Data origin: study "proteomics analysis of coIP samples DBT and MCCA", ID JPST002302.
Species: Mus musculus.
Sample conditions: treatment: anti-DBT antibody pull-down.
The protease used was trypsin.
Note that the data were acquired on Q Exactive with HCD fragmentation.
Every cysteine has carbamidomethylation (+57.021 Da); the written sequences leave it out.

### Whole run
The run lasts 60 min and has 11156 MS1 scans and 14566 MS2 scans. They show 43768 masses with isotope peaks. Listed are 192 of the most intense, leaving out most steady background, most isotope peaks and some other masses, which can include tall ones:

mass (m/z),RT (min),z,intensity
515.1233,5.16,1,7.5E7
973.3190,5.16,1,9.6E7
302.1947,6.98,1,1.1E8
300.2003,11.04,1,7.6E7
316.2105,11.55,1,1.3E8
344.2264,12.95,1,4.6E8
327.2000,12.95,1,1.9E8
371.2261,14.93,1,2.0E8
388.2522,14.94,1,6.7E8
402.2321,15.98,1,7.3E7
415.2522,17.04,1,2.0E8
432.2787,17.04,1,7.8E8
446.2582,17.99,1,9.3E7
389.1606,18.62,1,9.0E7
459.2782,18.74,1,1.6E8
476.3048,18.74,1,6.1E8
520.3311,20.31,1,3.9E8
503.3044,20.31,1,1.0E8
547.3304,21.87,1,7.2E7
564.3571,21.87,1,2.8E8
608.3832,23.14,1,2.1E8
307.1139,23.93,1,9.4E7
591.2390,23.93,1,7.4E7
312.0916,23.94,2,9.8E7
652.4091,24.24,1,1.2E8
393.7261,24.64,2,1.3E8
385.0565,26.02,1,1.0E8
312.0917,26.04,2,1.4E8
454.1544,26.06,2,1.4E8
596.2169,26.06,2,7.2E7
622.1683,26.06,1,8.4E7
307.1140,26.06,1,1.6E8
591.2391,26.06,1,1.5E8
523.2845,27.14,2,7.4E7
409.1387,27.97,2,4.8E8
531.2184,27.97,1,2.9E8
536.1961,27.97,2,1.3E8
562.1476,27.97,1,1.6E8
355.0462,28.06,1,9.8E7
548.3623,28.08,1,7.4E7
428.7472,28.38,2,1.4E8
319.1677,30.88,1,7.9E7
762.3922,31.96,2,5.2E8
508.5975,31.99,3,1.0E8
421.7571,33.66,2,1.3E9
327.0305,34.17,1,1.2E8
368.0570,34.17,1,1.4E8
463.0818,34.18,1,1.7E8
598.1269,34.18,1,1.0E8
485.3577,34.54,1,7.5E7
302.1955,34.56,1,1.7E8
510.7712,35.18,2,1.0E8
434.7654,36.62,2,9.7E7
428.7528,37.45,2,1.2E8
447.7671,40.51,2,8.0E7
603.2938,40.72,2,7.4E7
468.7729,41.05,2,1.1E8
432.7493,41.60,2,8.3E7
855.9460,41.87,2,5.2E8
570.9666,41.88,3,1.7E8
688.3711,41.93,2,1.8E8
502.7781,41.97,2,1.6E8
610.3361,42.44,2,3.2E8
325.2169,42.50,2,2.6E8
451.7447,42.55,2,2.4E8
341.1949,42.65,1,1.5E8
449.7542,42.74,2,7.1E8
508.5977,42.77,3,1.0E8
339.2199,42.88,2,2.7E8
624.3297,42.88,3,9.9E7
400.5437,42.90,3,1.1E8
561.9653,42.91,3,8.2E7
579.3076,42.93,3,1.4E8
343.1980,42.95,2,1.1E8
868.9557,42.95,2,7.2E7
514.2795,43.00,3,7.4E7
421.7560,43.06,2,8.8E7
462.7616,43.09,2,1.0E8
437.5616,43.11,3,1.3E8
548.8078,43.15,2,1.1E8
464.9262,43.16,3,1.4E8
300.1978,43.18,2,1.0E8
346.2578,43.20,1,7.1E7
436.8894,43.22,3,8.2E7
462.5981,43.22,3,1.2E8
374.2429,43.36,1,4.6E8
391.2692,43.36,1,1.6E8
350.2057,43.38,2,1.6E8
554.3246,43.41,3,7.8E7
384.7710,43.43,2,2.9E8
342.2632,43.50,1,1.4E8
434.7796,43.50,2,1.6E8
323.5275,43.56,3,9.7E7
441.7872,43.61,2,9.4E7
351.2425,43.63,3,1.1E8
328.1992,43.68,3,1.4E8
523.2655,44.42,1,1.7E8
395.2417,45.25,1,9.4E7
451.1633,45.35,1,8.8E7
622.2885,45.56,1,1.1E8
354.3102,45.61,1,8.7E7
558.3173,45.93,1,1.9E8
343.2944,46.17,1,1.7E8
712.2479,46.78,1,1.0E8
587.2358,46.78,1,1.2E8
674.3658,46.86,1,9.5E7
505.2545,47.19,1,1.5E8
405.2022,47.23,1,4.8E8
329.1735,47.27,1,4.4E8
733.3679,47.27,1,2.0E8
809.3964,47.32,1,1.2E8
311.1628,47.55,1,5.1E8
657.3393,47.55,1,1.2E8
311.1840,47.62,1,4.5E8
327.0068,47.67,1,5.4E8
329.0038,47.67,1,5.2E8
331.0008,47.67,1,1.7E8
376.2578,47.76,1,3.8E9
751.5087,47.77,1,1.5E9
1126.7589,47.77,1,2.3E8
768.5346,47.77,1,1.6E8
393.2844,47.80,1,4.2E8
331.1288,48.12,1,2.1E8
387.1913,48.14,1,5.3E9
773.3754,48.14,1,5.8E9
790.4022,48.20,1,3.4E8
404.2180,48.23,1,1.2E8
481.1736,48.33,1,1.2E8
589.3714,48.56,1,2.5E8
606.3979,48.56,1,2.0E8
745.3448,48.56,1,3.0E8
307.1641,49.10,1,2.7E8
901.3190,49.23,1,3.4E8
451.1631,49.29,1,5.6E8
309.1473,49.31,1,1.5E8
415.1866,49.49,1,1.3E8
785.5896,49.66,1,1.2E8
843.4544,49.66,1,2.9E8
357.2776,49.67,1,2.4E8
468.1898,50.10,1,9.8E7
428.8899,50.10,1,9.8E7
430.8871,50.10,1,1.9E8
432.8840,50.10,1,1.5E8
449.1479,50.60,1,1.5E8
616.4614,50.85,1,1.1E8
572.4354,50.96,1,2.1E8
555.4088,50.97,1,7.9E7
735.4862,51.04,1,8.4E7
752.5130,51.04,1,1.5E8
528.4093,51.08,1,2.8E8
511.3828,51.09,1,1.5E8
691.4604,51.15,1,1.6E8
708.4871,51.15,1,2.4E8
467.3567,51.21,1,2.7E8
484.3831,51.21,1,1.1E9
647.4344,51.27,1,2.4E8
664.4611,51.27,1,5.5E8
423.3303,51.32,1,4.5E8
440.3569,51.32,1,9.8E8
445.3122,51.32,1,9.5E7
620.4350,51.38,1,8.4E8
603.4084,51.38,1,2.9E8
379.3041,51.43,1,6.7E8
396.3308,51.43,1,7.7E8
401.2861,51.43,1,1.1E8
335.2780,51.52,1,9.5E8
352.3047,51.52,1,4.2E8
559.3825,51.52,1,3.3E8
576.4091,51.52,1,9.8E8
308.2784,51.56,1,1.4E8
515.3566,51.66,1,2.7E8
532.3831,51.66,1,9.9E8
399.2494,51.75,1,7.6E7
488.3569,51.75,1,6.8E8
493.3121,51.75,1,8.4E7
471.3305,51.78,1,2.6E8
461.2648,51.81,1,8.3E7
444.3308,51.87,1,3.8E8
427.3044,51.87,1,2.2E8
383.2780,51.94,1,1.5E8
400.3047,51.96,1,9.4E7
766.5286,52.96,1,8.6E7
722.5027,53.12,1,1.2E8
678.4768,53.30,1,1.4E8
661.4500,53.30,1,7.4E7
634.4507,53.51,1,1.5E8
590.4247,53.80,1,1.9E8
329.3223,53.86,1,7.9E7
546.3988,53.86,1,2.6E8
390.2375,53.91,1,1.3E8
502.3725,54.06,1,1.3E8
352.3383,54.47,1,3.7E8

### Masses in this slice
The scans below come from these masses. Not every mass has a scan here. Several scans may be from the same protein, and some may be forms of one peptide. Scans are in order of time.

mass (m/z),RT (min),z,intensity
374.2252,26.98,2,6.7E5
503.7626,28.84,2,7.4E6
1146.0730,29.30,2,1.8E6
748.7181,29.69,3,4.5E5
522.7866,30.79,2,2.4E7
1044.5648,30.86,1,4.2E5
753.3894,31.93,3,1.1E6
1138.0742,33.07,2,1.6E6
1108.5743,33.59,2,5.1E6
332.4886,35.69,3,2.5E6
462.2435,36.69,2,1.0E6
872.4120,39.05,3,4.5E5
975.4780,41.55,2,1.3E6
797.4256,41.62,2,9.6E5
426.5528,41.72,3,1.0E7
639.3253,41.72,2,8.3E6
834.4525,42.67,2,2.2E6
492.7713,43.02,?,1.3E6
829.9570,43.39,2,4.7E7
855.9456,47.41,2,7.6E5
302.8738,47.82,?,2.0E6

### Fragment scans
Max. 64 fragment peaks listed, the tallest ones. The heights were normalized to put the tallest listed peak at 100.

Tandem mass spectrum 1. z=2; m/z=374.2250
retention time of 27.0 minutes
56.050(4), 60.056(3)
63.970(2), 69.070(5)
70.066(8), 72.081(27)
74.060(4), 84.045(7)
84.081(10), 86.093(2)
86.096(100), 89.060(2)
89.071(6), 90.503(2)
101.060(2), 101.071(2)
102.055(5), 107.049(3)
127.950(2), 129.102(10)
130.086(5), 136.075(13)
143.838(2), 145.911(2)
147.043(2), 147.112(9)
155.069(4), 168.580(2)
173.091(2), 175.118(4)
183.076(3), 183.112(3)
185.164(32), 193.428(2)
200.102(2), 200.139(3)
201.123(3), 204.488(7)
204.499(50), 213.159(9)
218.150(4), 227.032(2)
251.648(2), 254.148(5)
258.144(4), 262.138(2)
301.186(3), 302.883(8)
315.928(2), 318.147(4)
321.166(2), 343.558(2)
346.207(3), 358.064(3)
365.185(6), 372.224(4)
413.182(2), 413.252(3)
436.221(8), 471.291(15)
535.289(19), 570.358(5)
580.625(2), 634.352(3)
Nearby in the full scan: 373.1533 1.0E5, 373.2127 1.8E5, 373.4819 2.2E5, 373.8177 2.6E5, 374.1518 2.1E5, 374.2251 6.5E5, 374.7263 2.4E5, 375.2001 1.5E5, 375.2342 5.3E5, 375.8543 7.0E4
Leading candidate: IVVAM(+15.99)AK
Estimated probability: 99%
From: Enoyl-CoA hydratase, mitochondrial (Echs1, Q8BH95)
Peak identities: 147.112 y1+, 218.150 y2+, 365.185 y3+, 436.221 y4+, 535.289 y5+, 634.352 y6+, 213.159 b2+, 129.102 y1-H2O+, 130.086 y1-NH3+, 200.139 y2-H2O+, 201.123 y2-NH3+, 301.186 y3-CH4SO+, 372.224 y4-CH4SO+, 471.291 y5-CH4SO+, 570.358 y6-CH4SO+, 185.164 a2+, 318.147 internal VAM(+15.99), 72.081 immonium V, 84.081 immonium K-NH3, 86.096 immonium L/I

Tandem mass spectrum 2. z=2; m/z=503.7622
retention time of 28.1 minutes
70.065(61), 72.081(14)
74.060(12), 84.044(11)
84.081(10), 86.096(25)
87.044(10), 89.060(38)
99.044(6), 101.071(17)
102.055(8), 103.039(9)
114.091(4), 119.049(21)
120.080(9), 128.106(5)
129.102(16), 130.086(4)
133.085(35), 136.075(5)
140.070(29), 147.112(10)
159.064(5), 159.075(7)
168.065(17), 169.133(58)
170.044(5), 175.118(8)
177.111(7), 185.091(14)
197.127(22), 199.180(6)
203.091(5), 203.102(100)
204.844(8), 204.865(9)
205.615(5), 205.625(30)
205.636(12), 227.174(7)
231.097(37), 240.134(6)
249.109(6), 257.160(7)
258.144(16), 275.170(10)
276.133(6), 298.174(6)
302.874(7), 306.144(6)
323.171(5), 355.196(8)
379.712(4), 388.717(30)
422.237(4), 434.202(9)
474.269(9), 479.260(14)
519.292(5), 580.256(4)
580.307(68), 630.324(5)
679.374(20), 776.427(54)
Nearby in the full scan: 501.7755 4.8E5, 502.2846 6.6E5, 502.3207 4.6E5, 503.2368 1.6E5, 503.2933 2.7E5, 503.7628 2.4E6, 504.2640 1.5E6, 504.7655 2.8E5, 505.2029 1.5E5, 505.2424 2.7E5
Leading candidate: TEPVTGFQK
Estimated probability: 99%
From: Lipoamide acyltransferase component of branched-chain alpha-keto acid dehydrogenase complex, mitochondrial (Dbt, P53395)
Peak identities: 147.112 y1+, 275.170 y2+, 422.237 y3+, 479.260 y4+, 240.134 y4++, 580.307 y5+, 679.374 y6+, 776.427 y7+, 388.717 y7++, 231.097 b2+, 129.102 y1-H2O+, 130.086 y1-NH3+, 257.160 y2-H2O+, 258.144 y2-NH3+, 379.712 y7-H2O++, 74.060 a1+, 203.102 a2+, 159.075 internal TG, 169.133 internal PV-CO, 197.127 internal PV, 276.133 internal FQ, 298.174 internal PVT, 306.144 internal TGF, 355.196 internal PVTG, 434.202 internal TGFQ, 630.324 internal PVTGFQ, 70.065 immonium P, 72.081 immonium V, 84.044 immonium E-H2O, 84.081 immonium K-NH3, 101.071 immonium Q, 102.055 immonium E, 120.080 immonium F

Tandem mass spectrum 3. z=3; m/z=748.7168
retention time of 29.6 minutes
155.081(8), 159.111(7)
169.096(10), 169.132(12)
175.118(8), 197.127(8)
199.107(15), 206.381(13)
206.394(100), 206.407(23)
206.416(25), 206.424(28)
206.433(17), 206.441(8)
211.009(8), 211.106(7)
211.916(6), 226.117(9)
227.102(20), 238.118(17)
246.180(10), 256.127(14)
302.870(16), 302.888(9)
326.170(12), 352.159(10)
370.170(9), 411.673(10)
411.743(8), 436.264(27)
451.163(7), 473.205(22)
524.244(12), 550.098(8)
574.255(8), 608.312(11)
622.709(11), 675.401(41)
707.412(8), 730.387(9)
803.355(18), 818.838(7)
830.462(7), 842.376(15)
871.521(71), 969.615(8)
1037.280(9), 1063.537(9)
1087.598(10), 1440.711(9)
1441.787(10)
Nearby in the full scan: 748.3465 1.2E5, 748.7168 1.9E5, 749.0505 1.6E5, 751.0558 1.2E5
Leading candidate: (+27.99)-DVVMTQTPASVSEPVGGTVTIK
Estimated probability: 35%
Peak identities: 675.401 y7+, 871.521 y9+, 436.264 y9++, 1087.598 y11+, 1441.787 y15+, 473.205 b4+, 574.255 b5+, 803.355 b7+, 238.118 internal PAS-H2O, 256.127 internal PAS, 326.170 internal EPV

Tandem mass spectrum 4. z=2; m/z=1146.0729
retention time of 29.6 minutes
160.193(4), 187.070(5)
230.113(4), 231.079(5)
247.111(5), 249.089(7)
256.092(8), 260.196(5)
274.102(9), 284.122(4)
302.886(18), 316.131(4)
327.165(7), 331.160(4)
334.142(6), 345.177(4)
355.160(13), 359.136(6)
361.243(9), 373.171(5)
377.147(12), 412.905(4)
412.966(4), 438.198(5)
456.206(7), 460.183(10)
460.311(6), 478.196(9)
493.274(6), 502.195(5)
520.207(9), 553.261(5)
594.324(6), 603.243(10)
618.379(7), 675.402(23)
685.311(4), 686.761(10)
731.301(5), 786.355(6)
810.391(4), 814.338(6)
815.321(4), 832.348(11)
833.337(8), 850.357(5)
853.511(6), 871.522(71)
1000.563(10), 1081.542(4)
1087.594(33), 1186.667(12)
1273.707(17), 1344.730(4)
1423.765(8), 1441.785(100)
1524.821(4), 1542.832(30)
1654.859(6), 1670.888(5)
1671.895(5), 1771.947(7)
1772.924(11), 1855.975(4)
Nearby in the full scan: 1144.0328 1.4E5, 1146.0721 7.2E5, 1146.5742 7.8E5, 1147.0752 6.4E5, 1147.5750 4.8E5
Leading candidate: ADSVM(+15.99)TQTPASVSEPVGGTVTIK
Estimated probability: 75%
Peak identities: 260.196 y2+, 361.243 y3+, 460.311 y4+, 618.379 y6+, 675.402 y7+, 871.522 y9+, 1000.563 y10+, 1087.594 y11+, 1186.667 y12+, 1273.707 y13+, 1344.730 y14+, 1441.785 y15+, 1542.832 y16+, 1670.888 y17+, 1771.947 y18+, 187.070 b2+, 274.102 b3+, 373.171 b4+, 520.207 b5+, 850.357 b8+, 853.511 y9-H2O+, 1423.765 y15-H2O+, 1524.821 y16-H2O+, 256.092 b3-H2O+, 355.160 b4-H2O+, 456.206 b5-CH4SO+, 502.195 b5-H2O+, 603.243 b6-H2O+, 685.311 b7-CH4SO+, 731.301 b7-H2O+, 786.355 b8-CH4SO+, 832.348 b8-H2O+, 833.337 b8-NH3+, 345.177 a4+, 230.113 internal TQ, 231.079 internal M(+15.99)T-H2O, 247.111 internal VM(+15.99), 249.089 internal M(+15.99)T, 316.131 internal SVM(+15.99)-H2O, 327.165 internal QTP, 331.160 internal TQT, 334.142 internal SVM(+15.99), 359.136 internal M(+15.99)TQ-H2O, 377.147 internal M(+15.99)TQ, 478.196 internal M(+15.99)TQT, 1671.895 y17+ 13C

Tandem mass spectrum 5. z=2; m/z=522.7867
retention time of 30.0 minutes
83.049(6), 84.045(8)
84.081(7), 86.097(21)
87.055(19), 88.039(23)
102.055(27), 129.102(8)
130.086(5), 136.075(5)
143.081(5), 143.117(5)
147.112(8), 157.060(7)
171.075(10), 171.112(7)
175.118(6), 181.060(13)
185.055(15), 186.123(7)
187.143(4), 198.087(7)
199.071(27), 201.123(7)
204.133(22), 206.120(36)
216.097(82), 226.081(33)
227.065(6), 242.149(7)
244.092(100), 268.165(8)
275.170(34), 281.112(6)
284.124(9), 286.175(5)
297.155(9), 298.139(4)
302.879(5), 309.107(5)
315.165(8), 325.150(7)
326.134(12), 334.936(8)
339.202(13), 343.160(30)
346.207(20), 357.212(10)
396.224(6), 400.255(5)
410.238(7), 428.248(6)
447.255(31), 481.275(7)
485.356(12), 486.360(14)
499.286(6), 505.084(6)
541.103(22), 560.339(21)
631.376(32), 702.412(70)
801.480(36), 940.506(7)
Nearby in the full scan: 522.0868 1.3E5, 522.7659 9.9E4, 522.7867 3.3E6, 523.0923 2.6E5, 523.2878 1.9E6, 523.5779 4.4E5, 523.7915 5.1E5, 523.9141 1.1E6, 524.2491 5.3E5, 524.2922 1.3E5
Leading candidate: NEVAALTAAGK
Estimated probability: 99%
From: ATP synthase F(1) complex subunit gamma, mitochondrial (Atp5f1c, Q91VR2)
Peak identities: 147.112 y1+, 204.133 y2+, 275.170 y3+, 346.207 y4+, 447.255 y5+, 560.339 y6+, 631.376 y7+, 702.412 y8+, 801.480 y9+, 244.092 b2+, 343.160 b3+, 129.102 y1-H2O+, 130.086 y1-NH3+, 186.123 y2-H2O+, 226.081 b2-H2O+, 227.065 b2-NH3+, 325.150 b3-H2O+, 326.134 b3-NH3+, 87.055 a1+, 216.097 a2+, 315.165 a3+, 143.081 internal AA, 143.117 internal VA-CO, 171.112 internal VA, 242.149 internal VAA, 268.165 internal ALT-H2O, 286.175 internal ALT, 357.212 internal AALT, 84.045 immonium E-H2O, 84.081 immonium K-NH3, 86.097 immonium L/I, 102.055 immonium E

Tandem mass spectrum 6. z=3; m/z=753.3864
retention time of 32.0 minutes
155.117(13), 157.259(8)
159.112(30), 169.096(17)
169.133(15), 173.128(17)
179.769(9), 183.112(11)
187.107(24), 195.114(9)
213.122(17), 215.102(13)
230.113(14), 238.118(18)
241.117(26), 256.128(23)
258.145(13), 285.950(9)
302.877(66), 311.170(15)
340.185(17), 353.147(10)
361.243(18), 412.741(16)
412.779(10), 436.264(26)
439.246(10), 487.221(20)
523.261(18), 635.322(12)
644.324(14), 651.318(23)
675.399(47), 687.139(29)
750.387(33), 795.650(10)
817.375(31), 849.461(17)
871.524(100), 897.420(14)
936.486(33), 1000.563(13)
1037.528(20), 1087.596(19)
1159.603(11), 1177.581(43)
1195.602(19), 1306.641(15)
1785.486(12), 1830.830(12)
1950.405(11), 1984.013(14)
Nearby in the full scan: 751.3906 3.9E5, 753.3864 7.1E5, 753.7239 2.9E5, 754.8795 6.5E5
Leading candidate: (+26.02)-DVVM(+15.99)TQTPASVSEPVGGTVTIK
Estimated probability: 40%
Peak identities: 361.243 y3+, 675.399 y7+, 871.524 y9+, 436.264 y9++, 1000.563 y10+, 1087.596 y11+, 241.117 b2+, 340.185 b3+, 487.221 b4+, 817.375 b7+, 213.122 a2+, 238.118 internal PAS-H2O, 256.128 internal PAS, 258.145 internal ASV, 311.170 internal PVGG

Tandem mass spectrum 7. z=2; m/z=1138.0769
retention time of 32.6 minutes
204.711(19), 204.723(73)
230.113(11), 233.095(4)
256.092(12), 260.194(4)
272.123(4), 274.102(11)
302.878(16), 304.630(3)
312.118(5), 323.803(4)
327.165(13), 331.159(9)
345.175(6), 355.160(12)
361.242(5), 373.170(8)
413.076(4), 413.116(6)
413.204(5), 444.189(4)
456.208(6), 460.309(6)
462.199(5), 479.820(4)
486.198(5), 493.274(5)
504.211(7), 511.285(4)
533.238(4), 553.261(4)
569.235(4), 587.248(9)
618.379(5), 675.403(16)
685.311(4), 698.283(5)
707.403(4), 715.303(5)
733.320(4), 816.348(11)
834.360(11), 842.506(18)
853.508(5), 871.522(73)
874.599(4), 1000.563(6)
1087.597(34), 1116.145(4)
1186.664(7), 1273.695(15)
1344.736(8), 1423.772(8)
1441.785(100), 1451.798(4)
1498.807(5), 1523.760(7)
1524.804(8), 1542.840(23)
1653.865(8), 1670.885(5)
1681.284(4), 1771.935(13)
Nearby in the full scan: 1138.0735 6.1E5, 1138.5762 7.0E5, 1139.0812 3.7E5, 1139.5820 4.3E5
Leading candidate: (+43.01)-DVVM(+15.99)TQTPASVSEPVGGTVTIK
Estimated probability: 40%
Peak identities: 260.194 y2+, 361.242 y3+, 460.309 y4+, 618.379 y6+, 675.403 y7+, 871.522 y9+, 1000.563 y10+, 1087.597 y11+, 1186.664 y12+, 1273.695 y13+, 1344.736 y14+, 1441.785 y15+, 1542.840 y16+, 1670.885 y17+, 1771.935 y18+, 504.211 b4+, 733.320 b6+, 834.360 b7+, 853.508 y9-H2O+, 1423.772 y15-H2O+, 1524.804 y16-H2O+, 1653.865 y17-NH3+, 486.198 b4-H2O+, 587.248 b5-H2O+, 715.303 b6-H2O+, 816.348 b7-H2O+, 230.113 a2+, 327.165 internal QTP, 331.159 internal TQT, 345.175 internal ASVS, 413.204 internal VSEP, 511.285 internal PVGGTV

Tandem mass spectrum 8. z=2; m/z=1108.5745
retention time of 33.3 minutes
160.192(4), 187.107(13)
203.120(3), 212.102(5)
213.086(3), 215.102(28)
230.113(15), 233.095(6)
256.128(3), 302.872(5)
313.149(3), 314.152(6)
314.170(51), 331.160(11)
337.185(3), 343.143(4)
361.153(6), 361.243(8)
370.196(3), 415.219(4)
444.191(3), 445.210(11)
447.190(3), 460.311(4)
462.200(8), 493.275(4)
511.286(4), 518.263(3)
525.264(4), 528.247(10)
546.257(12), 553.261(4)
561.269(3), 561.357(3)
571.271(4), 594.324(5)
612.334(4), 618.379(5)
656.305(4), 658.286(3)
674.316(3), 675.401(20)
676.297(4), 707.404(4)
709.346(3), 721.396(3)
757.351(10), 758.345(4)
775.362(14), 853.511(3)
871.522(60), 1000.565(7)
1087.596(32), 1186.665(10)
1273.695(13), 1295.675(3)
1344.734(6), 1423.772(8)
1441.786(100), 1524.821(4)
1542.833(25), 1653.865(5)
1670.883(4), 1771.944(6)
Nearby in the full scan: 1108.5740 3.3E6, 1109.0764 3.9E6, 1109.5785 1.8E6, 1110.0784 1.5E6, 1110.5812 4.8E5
Leading candidate: DVVMTQTPASVSEPVGGTVTIK
Estimated probability: 99%
Peak identities: 361.243 y3+, 460.311 y4+, 561.357 y5+, 618.379 y6+, 675.401 y7+, 871.522 y9+, 1000.565 y10+, 1087.596 y11+, 1186.665 y12+, 1273.695 y13+, 1344.734 y14+, 1441.786 y15+, 721.396 y15++, 1542.833 y16+, 1670.883 y17+, 1771.944 y18+, 215.102 b2+, 314.170 b3+, 445.210 b4+, 546.257 b5+, 674.316 b6+, 775.362 b7+, 853.511 y9-H2O+, 1423.772 y15-H2O+, 1524.821 y16-H2O+, 1653.865 y17-NH3+, 528.247 b5-H2O+, 656.305 b6-H2O+, 757.351 b7-H2O+, 187.107 a2+, 518.263 a5+, 212.102 internal TQ-H2O, 230.113 internal TQ, 233.095 internal MT, 256.128 internal PAS, 313.149 internal TQT-H2O, 331.160 internal TQT, 343.143 internal MTQ-H2O, 361.153 internal MTQ, 462.200 internal MTQT, 511.286 internal PVGGTV, 571.271 internal PASVSE

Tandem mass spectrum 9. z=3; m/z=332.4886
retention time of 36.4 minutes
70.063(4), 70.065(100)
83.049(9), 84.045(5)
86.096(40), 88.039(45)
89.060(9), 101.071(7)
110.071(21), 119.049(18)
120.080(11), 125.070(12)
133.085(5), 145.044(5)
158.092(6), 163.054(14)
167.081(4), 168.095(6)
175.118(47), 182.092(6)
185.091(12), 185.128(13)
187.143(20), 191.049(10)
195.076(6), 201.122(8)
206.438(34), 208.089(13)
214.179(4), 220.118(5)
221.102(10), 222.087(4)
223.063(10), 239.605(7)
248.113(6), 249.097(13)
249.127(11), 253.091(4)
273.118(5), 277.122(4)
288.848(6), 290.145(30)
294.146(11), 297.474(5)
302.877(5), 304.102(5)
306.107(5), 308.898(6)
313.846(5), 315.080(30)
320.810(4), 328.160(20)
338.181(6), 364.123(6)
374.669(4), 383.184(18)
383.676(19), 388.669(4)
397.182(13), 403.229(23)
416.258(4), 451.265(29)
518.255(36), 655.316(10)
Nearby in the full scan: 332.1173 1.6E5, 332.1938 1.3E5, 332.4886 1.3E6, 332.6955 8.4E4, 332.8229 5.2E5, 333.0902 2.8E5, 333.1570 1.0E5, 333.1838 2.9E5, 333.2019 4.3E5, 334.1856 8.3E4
Leading candidate: DPQHDLDR
Estimated probability: 99%
From: Cytochrome b-c1 complex subunit Rieske, mitochondrial (Uqcrfs1, Q9CR68)
Peak identities: 175.118 y1+, 290.145 y2+, 403.229 y3+, 518.255 y4+, 655.316 y5+, 328.160 y5++, 294.146 y7+++, 239.605 b4++, 158.092 y1-NH3+, 273.118 y2-NH3+, 383.184 y6-H2O++, 383.676 y6-NH3++, 195.076 b2-H2O+, 88.039 a1+, 185.091 a2+, 253.091 internal HD, 70.065 immonium P, 84.045 immonium Q-NH3, 86.096 immonium L/I, 101.071 immonium Q, 110.071 immonium H

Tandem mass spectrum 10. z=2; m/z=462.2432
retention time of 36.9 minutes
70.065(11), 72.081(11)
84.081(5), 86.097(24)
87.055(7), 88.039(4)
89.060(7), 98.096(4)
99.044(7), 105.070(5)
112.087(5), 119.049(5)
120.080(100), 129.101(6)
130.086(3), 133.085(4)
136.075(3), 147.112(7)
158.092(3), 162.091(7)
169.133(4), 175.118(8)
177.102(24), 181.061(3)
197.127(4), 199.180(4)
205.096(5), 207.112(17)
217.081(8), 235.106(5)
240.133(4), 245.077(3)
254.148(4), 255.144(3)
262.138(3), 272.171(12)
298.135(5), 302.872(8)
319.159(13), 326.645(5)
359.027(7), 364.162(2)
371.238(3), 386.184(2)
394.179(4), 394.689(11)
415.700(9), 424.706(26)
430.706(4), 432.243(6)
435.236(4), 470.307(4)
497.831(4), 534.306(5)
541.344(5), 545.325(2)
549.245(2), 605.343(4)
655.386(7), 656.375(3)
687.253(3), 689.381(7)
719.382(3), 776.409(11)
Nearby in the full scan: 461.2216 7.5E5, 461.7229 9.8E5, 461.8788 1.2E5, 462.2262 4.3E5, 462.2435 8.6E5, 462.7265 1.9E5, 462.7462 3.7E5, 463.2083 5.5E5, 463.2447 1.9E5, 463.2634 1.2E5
Leading candidate: no confident match

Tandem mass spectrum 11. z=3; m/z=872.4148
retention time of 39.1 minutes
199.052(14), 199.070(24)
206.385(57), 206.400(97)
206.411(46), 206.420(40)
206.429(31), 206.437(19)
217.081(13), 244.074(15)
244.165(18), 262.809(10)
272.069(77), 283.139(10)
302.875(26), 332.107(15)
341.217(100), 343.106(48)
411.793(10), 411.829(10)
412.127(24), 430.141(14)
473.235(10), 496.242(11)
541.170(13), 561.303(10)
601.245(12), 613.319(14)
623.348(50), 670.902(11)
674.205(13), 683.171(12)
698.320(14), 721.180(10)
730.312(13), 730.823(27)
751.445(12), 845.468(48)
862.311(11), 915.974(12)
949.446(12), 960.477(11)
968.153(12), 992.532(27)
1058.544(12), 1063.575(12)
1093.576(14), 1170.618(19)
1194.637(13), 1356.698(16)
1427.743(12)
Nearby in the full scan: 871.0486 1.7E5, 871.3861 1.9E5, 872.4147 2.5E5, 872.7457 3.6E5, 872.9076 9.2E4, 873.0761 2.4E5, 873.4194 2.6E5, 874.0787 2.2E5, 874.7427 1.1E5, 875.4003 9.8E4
Leading candidate: SVSTSSYNYMHWYQQKPGQPPK as its M+2 isotope
Estimated probability: 90%
From: Rheumatoid factor RF10-2 (Ig Vkappa, Q65ZN3)
Peak identities: 244.165 y2+, 341.217 y3+, 623.348 y6+, 751.445 y7+, 1170.618 y10+, 1356.698 y11+

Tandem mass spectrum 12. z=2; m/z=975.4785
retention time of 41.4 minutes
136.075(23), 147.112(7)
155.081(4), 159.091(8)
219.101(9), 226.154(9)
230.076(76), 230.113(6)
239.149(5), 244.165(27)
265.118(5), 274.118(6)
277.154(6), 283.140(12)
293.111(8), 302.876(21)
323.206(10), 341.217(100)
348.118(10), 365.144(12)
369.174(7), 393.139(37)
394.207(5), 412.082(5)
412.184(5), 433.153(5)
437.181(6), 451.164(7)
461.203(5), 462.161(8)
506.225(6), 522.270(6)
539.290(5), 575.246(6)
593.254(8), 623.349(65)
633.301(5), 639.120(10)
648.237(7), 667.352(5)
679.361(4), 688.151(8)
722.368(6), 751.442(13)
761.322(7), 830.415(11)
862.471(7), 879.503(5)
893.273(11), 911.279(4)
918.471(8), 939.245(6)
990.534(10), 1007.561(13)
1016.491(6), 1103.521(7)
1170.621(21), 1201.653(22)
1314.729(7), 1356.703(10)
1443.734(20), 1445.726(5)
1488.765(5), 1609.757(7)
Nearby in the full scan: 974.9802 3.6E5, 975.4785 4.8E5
Leading candidate: DDYLSWYQQKPGQPPK
Estimated probability: 90%
Peak identities: 147.112 y1+, 244.165 y2+, 341.217 y3+, 623.349 y6+, 751.442 y7+, 879.503 y8+, 1007.561 y9+, 1170.621 y10+, 1356.703 y11+, 1443.734 y12+, 722.368 y12++, 226.154 y2-H2O+, 323.206 y3-H2O+, 862.471 y8-NH3+, 990.534 y9-NH3+, 155.081 internal PG, 274.118 internal SW, 277.154 internal YL, 283.140 internal PGQ, 437.181 internal SWY, 136.075 immonium Y, 159.091 immonium W

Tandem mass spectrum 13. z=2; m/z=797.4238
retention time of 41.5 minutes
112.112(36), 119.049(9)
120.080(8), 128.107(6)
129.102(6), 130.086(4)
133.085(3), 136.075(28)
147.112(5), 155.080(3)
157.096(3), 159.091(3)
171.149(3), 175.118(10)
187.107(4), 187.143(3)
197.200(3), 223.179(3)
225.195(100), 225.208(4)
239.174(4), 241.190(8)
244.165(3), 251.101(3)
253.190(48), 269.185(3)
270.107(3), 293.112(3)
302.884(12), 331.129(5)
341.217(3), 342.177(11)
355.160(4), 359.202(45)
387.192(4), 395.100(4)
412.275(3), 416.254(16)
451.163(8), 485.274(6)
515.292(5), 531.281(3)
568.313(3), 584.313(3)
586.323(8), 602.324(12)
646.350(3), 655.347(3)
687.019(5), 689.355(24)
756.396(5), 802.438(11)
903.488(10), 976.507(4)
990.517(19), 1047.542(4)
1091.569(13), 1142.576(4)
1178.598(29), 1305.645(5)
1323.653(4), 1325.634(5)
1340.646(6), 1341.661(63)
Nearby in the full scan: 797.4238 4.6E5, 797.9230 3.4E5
Leading candidate: (+26.02)-ILHCLELASDIQR
Estimated probability: 80%
From: Biliverdin reductase A (Blvra, Q9CY64), if the peptide is right
Peak identities: 175.118 y1+, 416.254 y3+, 531.281 y4+, 689.355 y6+, 802.438 y7+, 1341.661 y11+, 253.190 b2+, 1178.598 b10+, 646.350 b11++, 1323.653 y11-H2O+, 112.112 a1+, 225.195 a2+

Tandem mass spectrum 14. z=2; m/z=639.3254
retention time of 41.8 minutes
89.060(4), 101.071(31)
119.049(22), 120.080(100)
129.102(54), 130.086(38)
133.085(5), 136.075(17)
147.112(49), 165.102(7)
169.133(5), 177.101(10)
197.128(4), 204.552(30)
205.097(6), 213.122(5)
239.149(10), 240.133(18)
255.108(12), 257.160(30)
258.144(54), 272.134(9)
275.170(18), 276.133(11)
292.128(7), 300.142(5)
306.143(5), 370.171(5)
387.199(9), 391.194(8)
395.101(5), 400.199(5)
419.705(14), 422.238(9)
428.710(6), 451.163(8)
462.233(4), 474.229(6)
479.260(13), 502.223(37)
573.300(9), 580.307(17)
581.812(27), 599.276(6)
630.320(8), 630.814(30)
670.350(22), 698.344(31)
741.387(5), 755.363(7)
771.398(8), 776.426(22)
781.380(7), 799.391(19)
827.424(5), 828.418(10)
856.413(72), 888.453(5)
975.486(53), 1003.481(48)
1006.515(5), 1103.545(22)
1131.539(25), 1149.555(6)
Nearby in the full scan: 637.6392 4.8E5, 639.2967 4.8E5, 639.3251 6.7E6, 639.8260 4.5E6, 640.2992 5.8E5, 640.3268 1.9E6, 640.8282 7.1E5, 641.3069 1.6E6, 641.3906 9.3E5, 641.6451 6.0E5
Against scan 2, the neutral mass is about 271.13 Da heavier. Shared peaks include that scan's y1+, y2+, y3+, y4+, y5+ and y7+. Shifted by that mass: that scan's b2+ to 502.223 (b4+ here).
Leading candidate: DRTEPVTGFQK
Estimated probability: 99%
From: Lipoamide acyltransferase component of branched-chain alpha-keto acid dehydrogenase complex, mitochondrial (Dbt, P53395)
Peak identities: 147.112 y1+, 275.170 y2+, 422.238 y3+, 479.260 y4+, 580.307 y5+, 776.426 y7+, 1006.515 y9+, 581.812 y10++, 272.134 b2+, 502.223 b4+, 599.276 b5+, 300.142 b5++, 698.344 b6+, 799.391 b7+, 400.199 b7++, 856.413 b8+, 428.710 b8++, 1003.481 b9+, 1131.539 b10+, 129.102 y1-H2O+, 130.086 y1-NH3+, 257.160 y2-H2O+, 258.144 y2-NH3+, 462.233 y4-NH3+, 573.300 y10-NH3++, 255.108 b2-NH3+, 781.380 b7-H2O+, 391.194 b7-H2O++, 419.705 b8-H2O++, 474.229 a4+, 670.350 a6+, 771.398 a7+, 828.418 a8+, 975.486 a9+, 1103.545 a10+, 630.320 p-H2O++, 630.814 p-NH3++, 169.133 internal PV-CO, 177.101 internal GF-CO, 197.128 internal PV, 205.097 internal GF, 276.133 internal FQ, 306.143 internal TGF, 387.199 internal RTE, 101.071 immonium Q, 120.080 immonium F

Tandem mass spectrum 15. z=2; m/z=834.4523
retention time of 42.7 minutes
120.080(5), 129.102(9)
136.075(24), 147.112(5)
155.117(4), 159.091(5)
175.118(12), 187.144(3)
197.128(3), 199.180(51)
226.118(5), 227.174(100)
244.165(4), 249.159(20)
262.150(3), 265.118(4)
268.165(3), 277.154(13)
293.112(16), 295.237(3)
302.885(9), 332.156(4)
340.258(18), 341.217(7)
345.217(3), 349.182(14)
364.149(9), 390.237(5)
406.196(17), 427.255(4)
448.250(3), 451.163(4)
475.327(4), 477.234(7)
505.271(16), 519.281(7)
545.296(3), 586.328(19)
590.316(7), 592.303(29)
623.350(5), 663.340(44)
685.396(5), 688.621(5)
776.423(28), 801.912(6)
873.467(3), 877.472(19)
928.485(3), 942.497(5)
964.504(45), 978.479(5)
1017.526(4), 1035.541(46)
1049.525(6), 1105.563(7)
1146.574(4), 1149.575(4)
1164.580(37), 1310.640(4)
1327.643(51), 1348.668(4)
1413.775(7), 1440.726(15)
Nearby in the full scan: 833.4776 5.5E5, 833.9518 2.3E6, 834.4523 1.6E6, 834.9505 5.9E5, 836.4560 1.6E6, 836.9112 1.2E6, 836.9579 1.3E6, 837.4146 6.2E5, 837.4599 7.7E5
Leading candidate: LLIYSTSNLASGVSSR
Estimated probability: 75%
Peak identities: 175.118 y1+, 262.150 y2+, 349.182 y3+, 448.250 y4+, 505.271 y5+, 592.303 y6+, 663.340 y7+, 776.423 y8+, 227.174 b2+, 340.258 b3+, 332.156 y3-NH3+, 1310.640 y13-H2O+, 199.180 a2+, 249.159 internal IY-CO, 277.154 internal IY, 390.237 internal LIY, 136.075 immonium Y

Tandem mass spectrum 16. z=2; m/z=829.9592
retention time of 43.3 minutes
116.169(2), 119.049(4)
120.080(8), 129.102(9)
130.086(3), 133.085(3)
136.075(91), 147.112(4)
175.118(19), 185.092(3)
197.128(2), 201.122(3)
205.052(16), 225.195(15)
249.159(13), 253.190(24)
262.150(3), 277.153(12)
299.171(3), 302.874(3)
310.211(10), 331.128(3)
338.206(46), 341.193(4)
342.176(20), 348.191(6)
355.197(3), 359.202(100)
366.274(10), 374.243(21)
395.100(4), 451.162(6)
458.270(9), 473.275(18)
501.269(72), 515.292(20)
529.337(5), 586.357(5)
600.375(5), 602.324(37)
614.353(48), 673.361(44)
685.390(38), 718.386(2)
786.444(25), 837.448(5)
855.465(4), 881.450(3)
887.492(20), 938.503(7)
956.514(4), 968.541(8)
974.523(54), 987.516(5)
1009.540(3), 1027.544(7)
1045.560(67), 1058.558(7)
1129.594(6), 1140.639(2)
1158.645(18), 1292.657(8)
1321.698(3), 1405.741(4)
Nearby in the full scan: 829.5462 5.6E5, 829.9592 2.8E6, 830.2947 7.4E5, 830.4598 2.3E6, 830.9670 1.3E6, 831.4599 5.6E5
Leading candidate: (+26.02)-LLIYAASDLASGVPSR
Estimated probability: 85%
Peak identities: 175.118 y1+, 262.150 y2+, 359.202 y3+, 458.270 y4+, 515.292 y5+, 602.324 y6+, 673.361 y7+, 786.444 y8+, 253.190 b2+, 366.274 b3+, 529.337 b4+, 600.375 b5+, 341.193 y3-H2O+, 342.176 y3-NH3+, 855.465 b8-H2O+, 968.541 b9-H2O+, 225.195 a2+, 185.092 internal PS, 197.128 internal VP, 249.159 internal IY-CO, 277.153 internal IY, 348.191 internal IYA, 136.075 immonium Y

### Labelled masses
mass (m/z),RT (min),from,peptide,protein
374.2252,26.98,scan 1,IVVAM(+15.99)AK,Echs1
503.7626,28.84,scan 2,TEPVTGFQK,Dbt
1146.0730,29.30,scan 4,ADSVM(+15.99)TQTPASVSEPVGGTVTIK (uncertain),-
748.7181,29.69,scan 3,(+27.99)-DVVMTQTPASVSEPVGGTVTIK (only a guess),-
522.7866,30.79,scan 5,NEVAALTAAGK,Atp5f1c
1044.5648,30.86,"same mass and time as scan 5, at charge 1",NEVAALTAAGK,Atp5f1c
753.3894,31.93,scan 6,(+26.02)-DVVM(+15.99)TQTPASVSEPVGGTVTIK (only a guess),-
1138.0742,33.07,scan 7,(+43.01)-DVVM(+15.99)TQTPASVSEPVGGTVTIK (only a guess),-
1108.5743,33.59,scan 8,DVVMTQTPASVSEPVGGTVTIK,-
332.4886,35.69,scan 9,DPQHDLDR,Uqcrfs1
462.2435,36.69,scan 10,not assigned,-
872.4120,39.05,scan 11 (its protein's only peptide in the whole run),SVSTSSYNYMHWYQQKPGQPPK as its M+2 isotope,Ig Vkappa (rests on one peptide)
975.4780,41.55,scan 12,DDYLSWYQQKPGQPPK,-
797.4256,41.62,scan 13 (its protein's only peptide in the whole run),(+26.02)-ILHCLELASDIQR (uncertain),"Blvra, if the peptide is right (rests on one peptide)"
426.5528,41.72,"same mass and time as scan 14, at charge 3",DRTEPVTGFQK,Dbt
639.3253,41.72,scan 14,DRTEPVTGFQK,Dbt
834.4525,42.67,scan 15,LLIYSTSNLASGVSSR (uncertain),-
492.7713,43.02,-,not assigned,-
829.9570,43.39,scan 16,(+26.02)-LLIYAASDLASGVPSR,-
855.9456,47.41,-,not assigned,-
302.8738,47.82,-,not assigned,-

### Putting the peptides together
- Scans 2 and 14: 2 peptides of Lipoamide acyltransferase component of branched-chain alpha-keto acid dehydrogenase complex, mitochondrial (Dbt, P53395). These scans cover residues 251-261 of its 482 residues.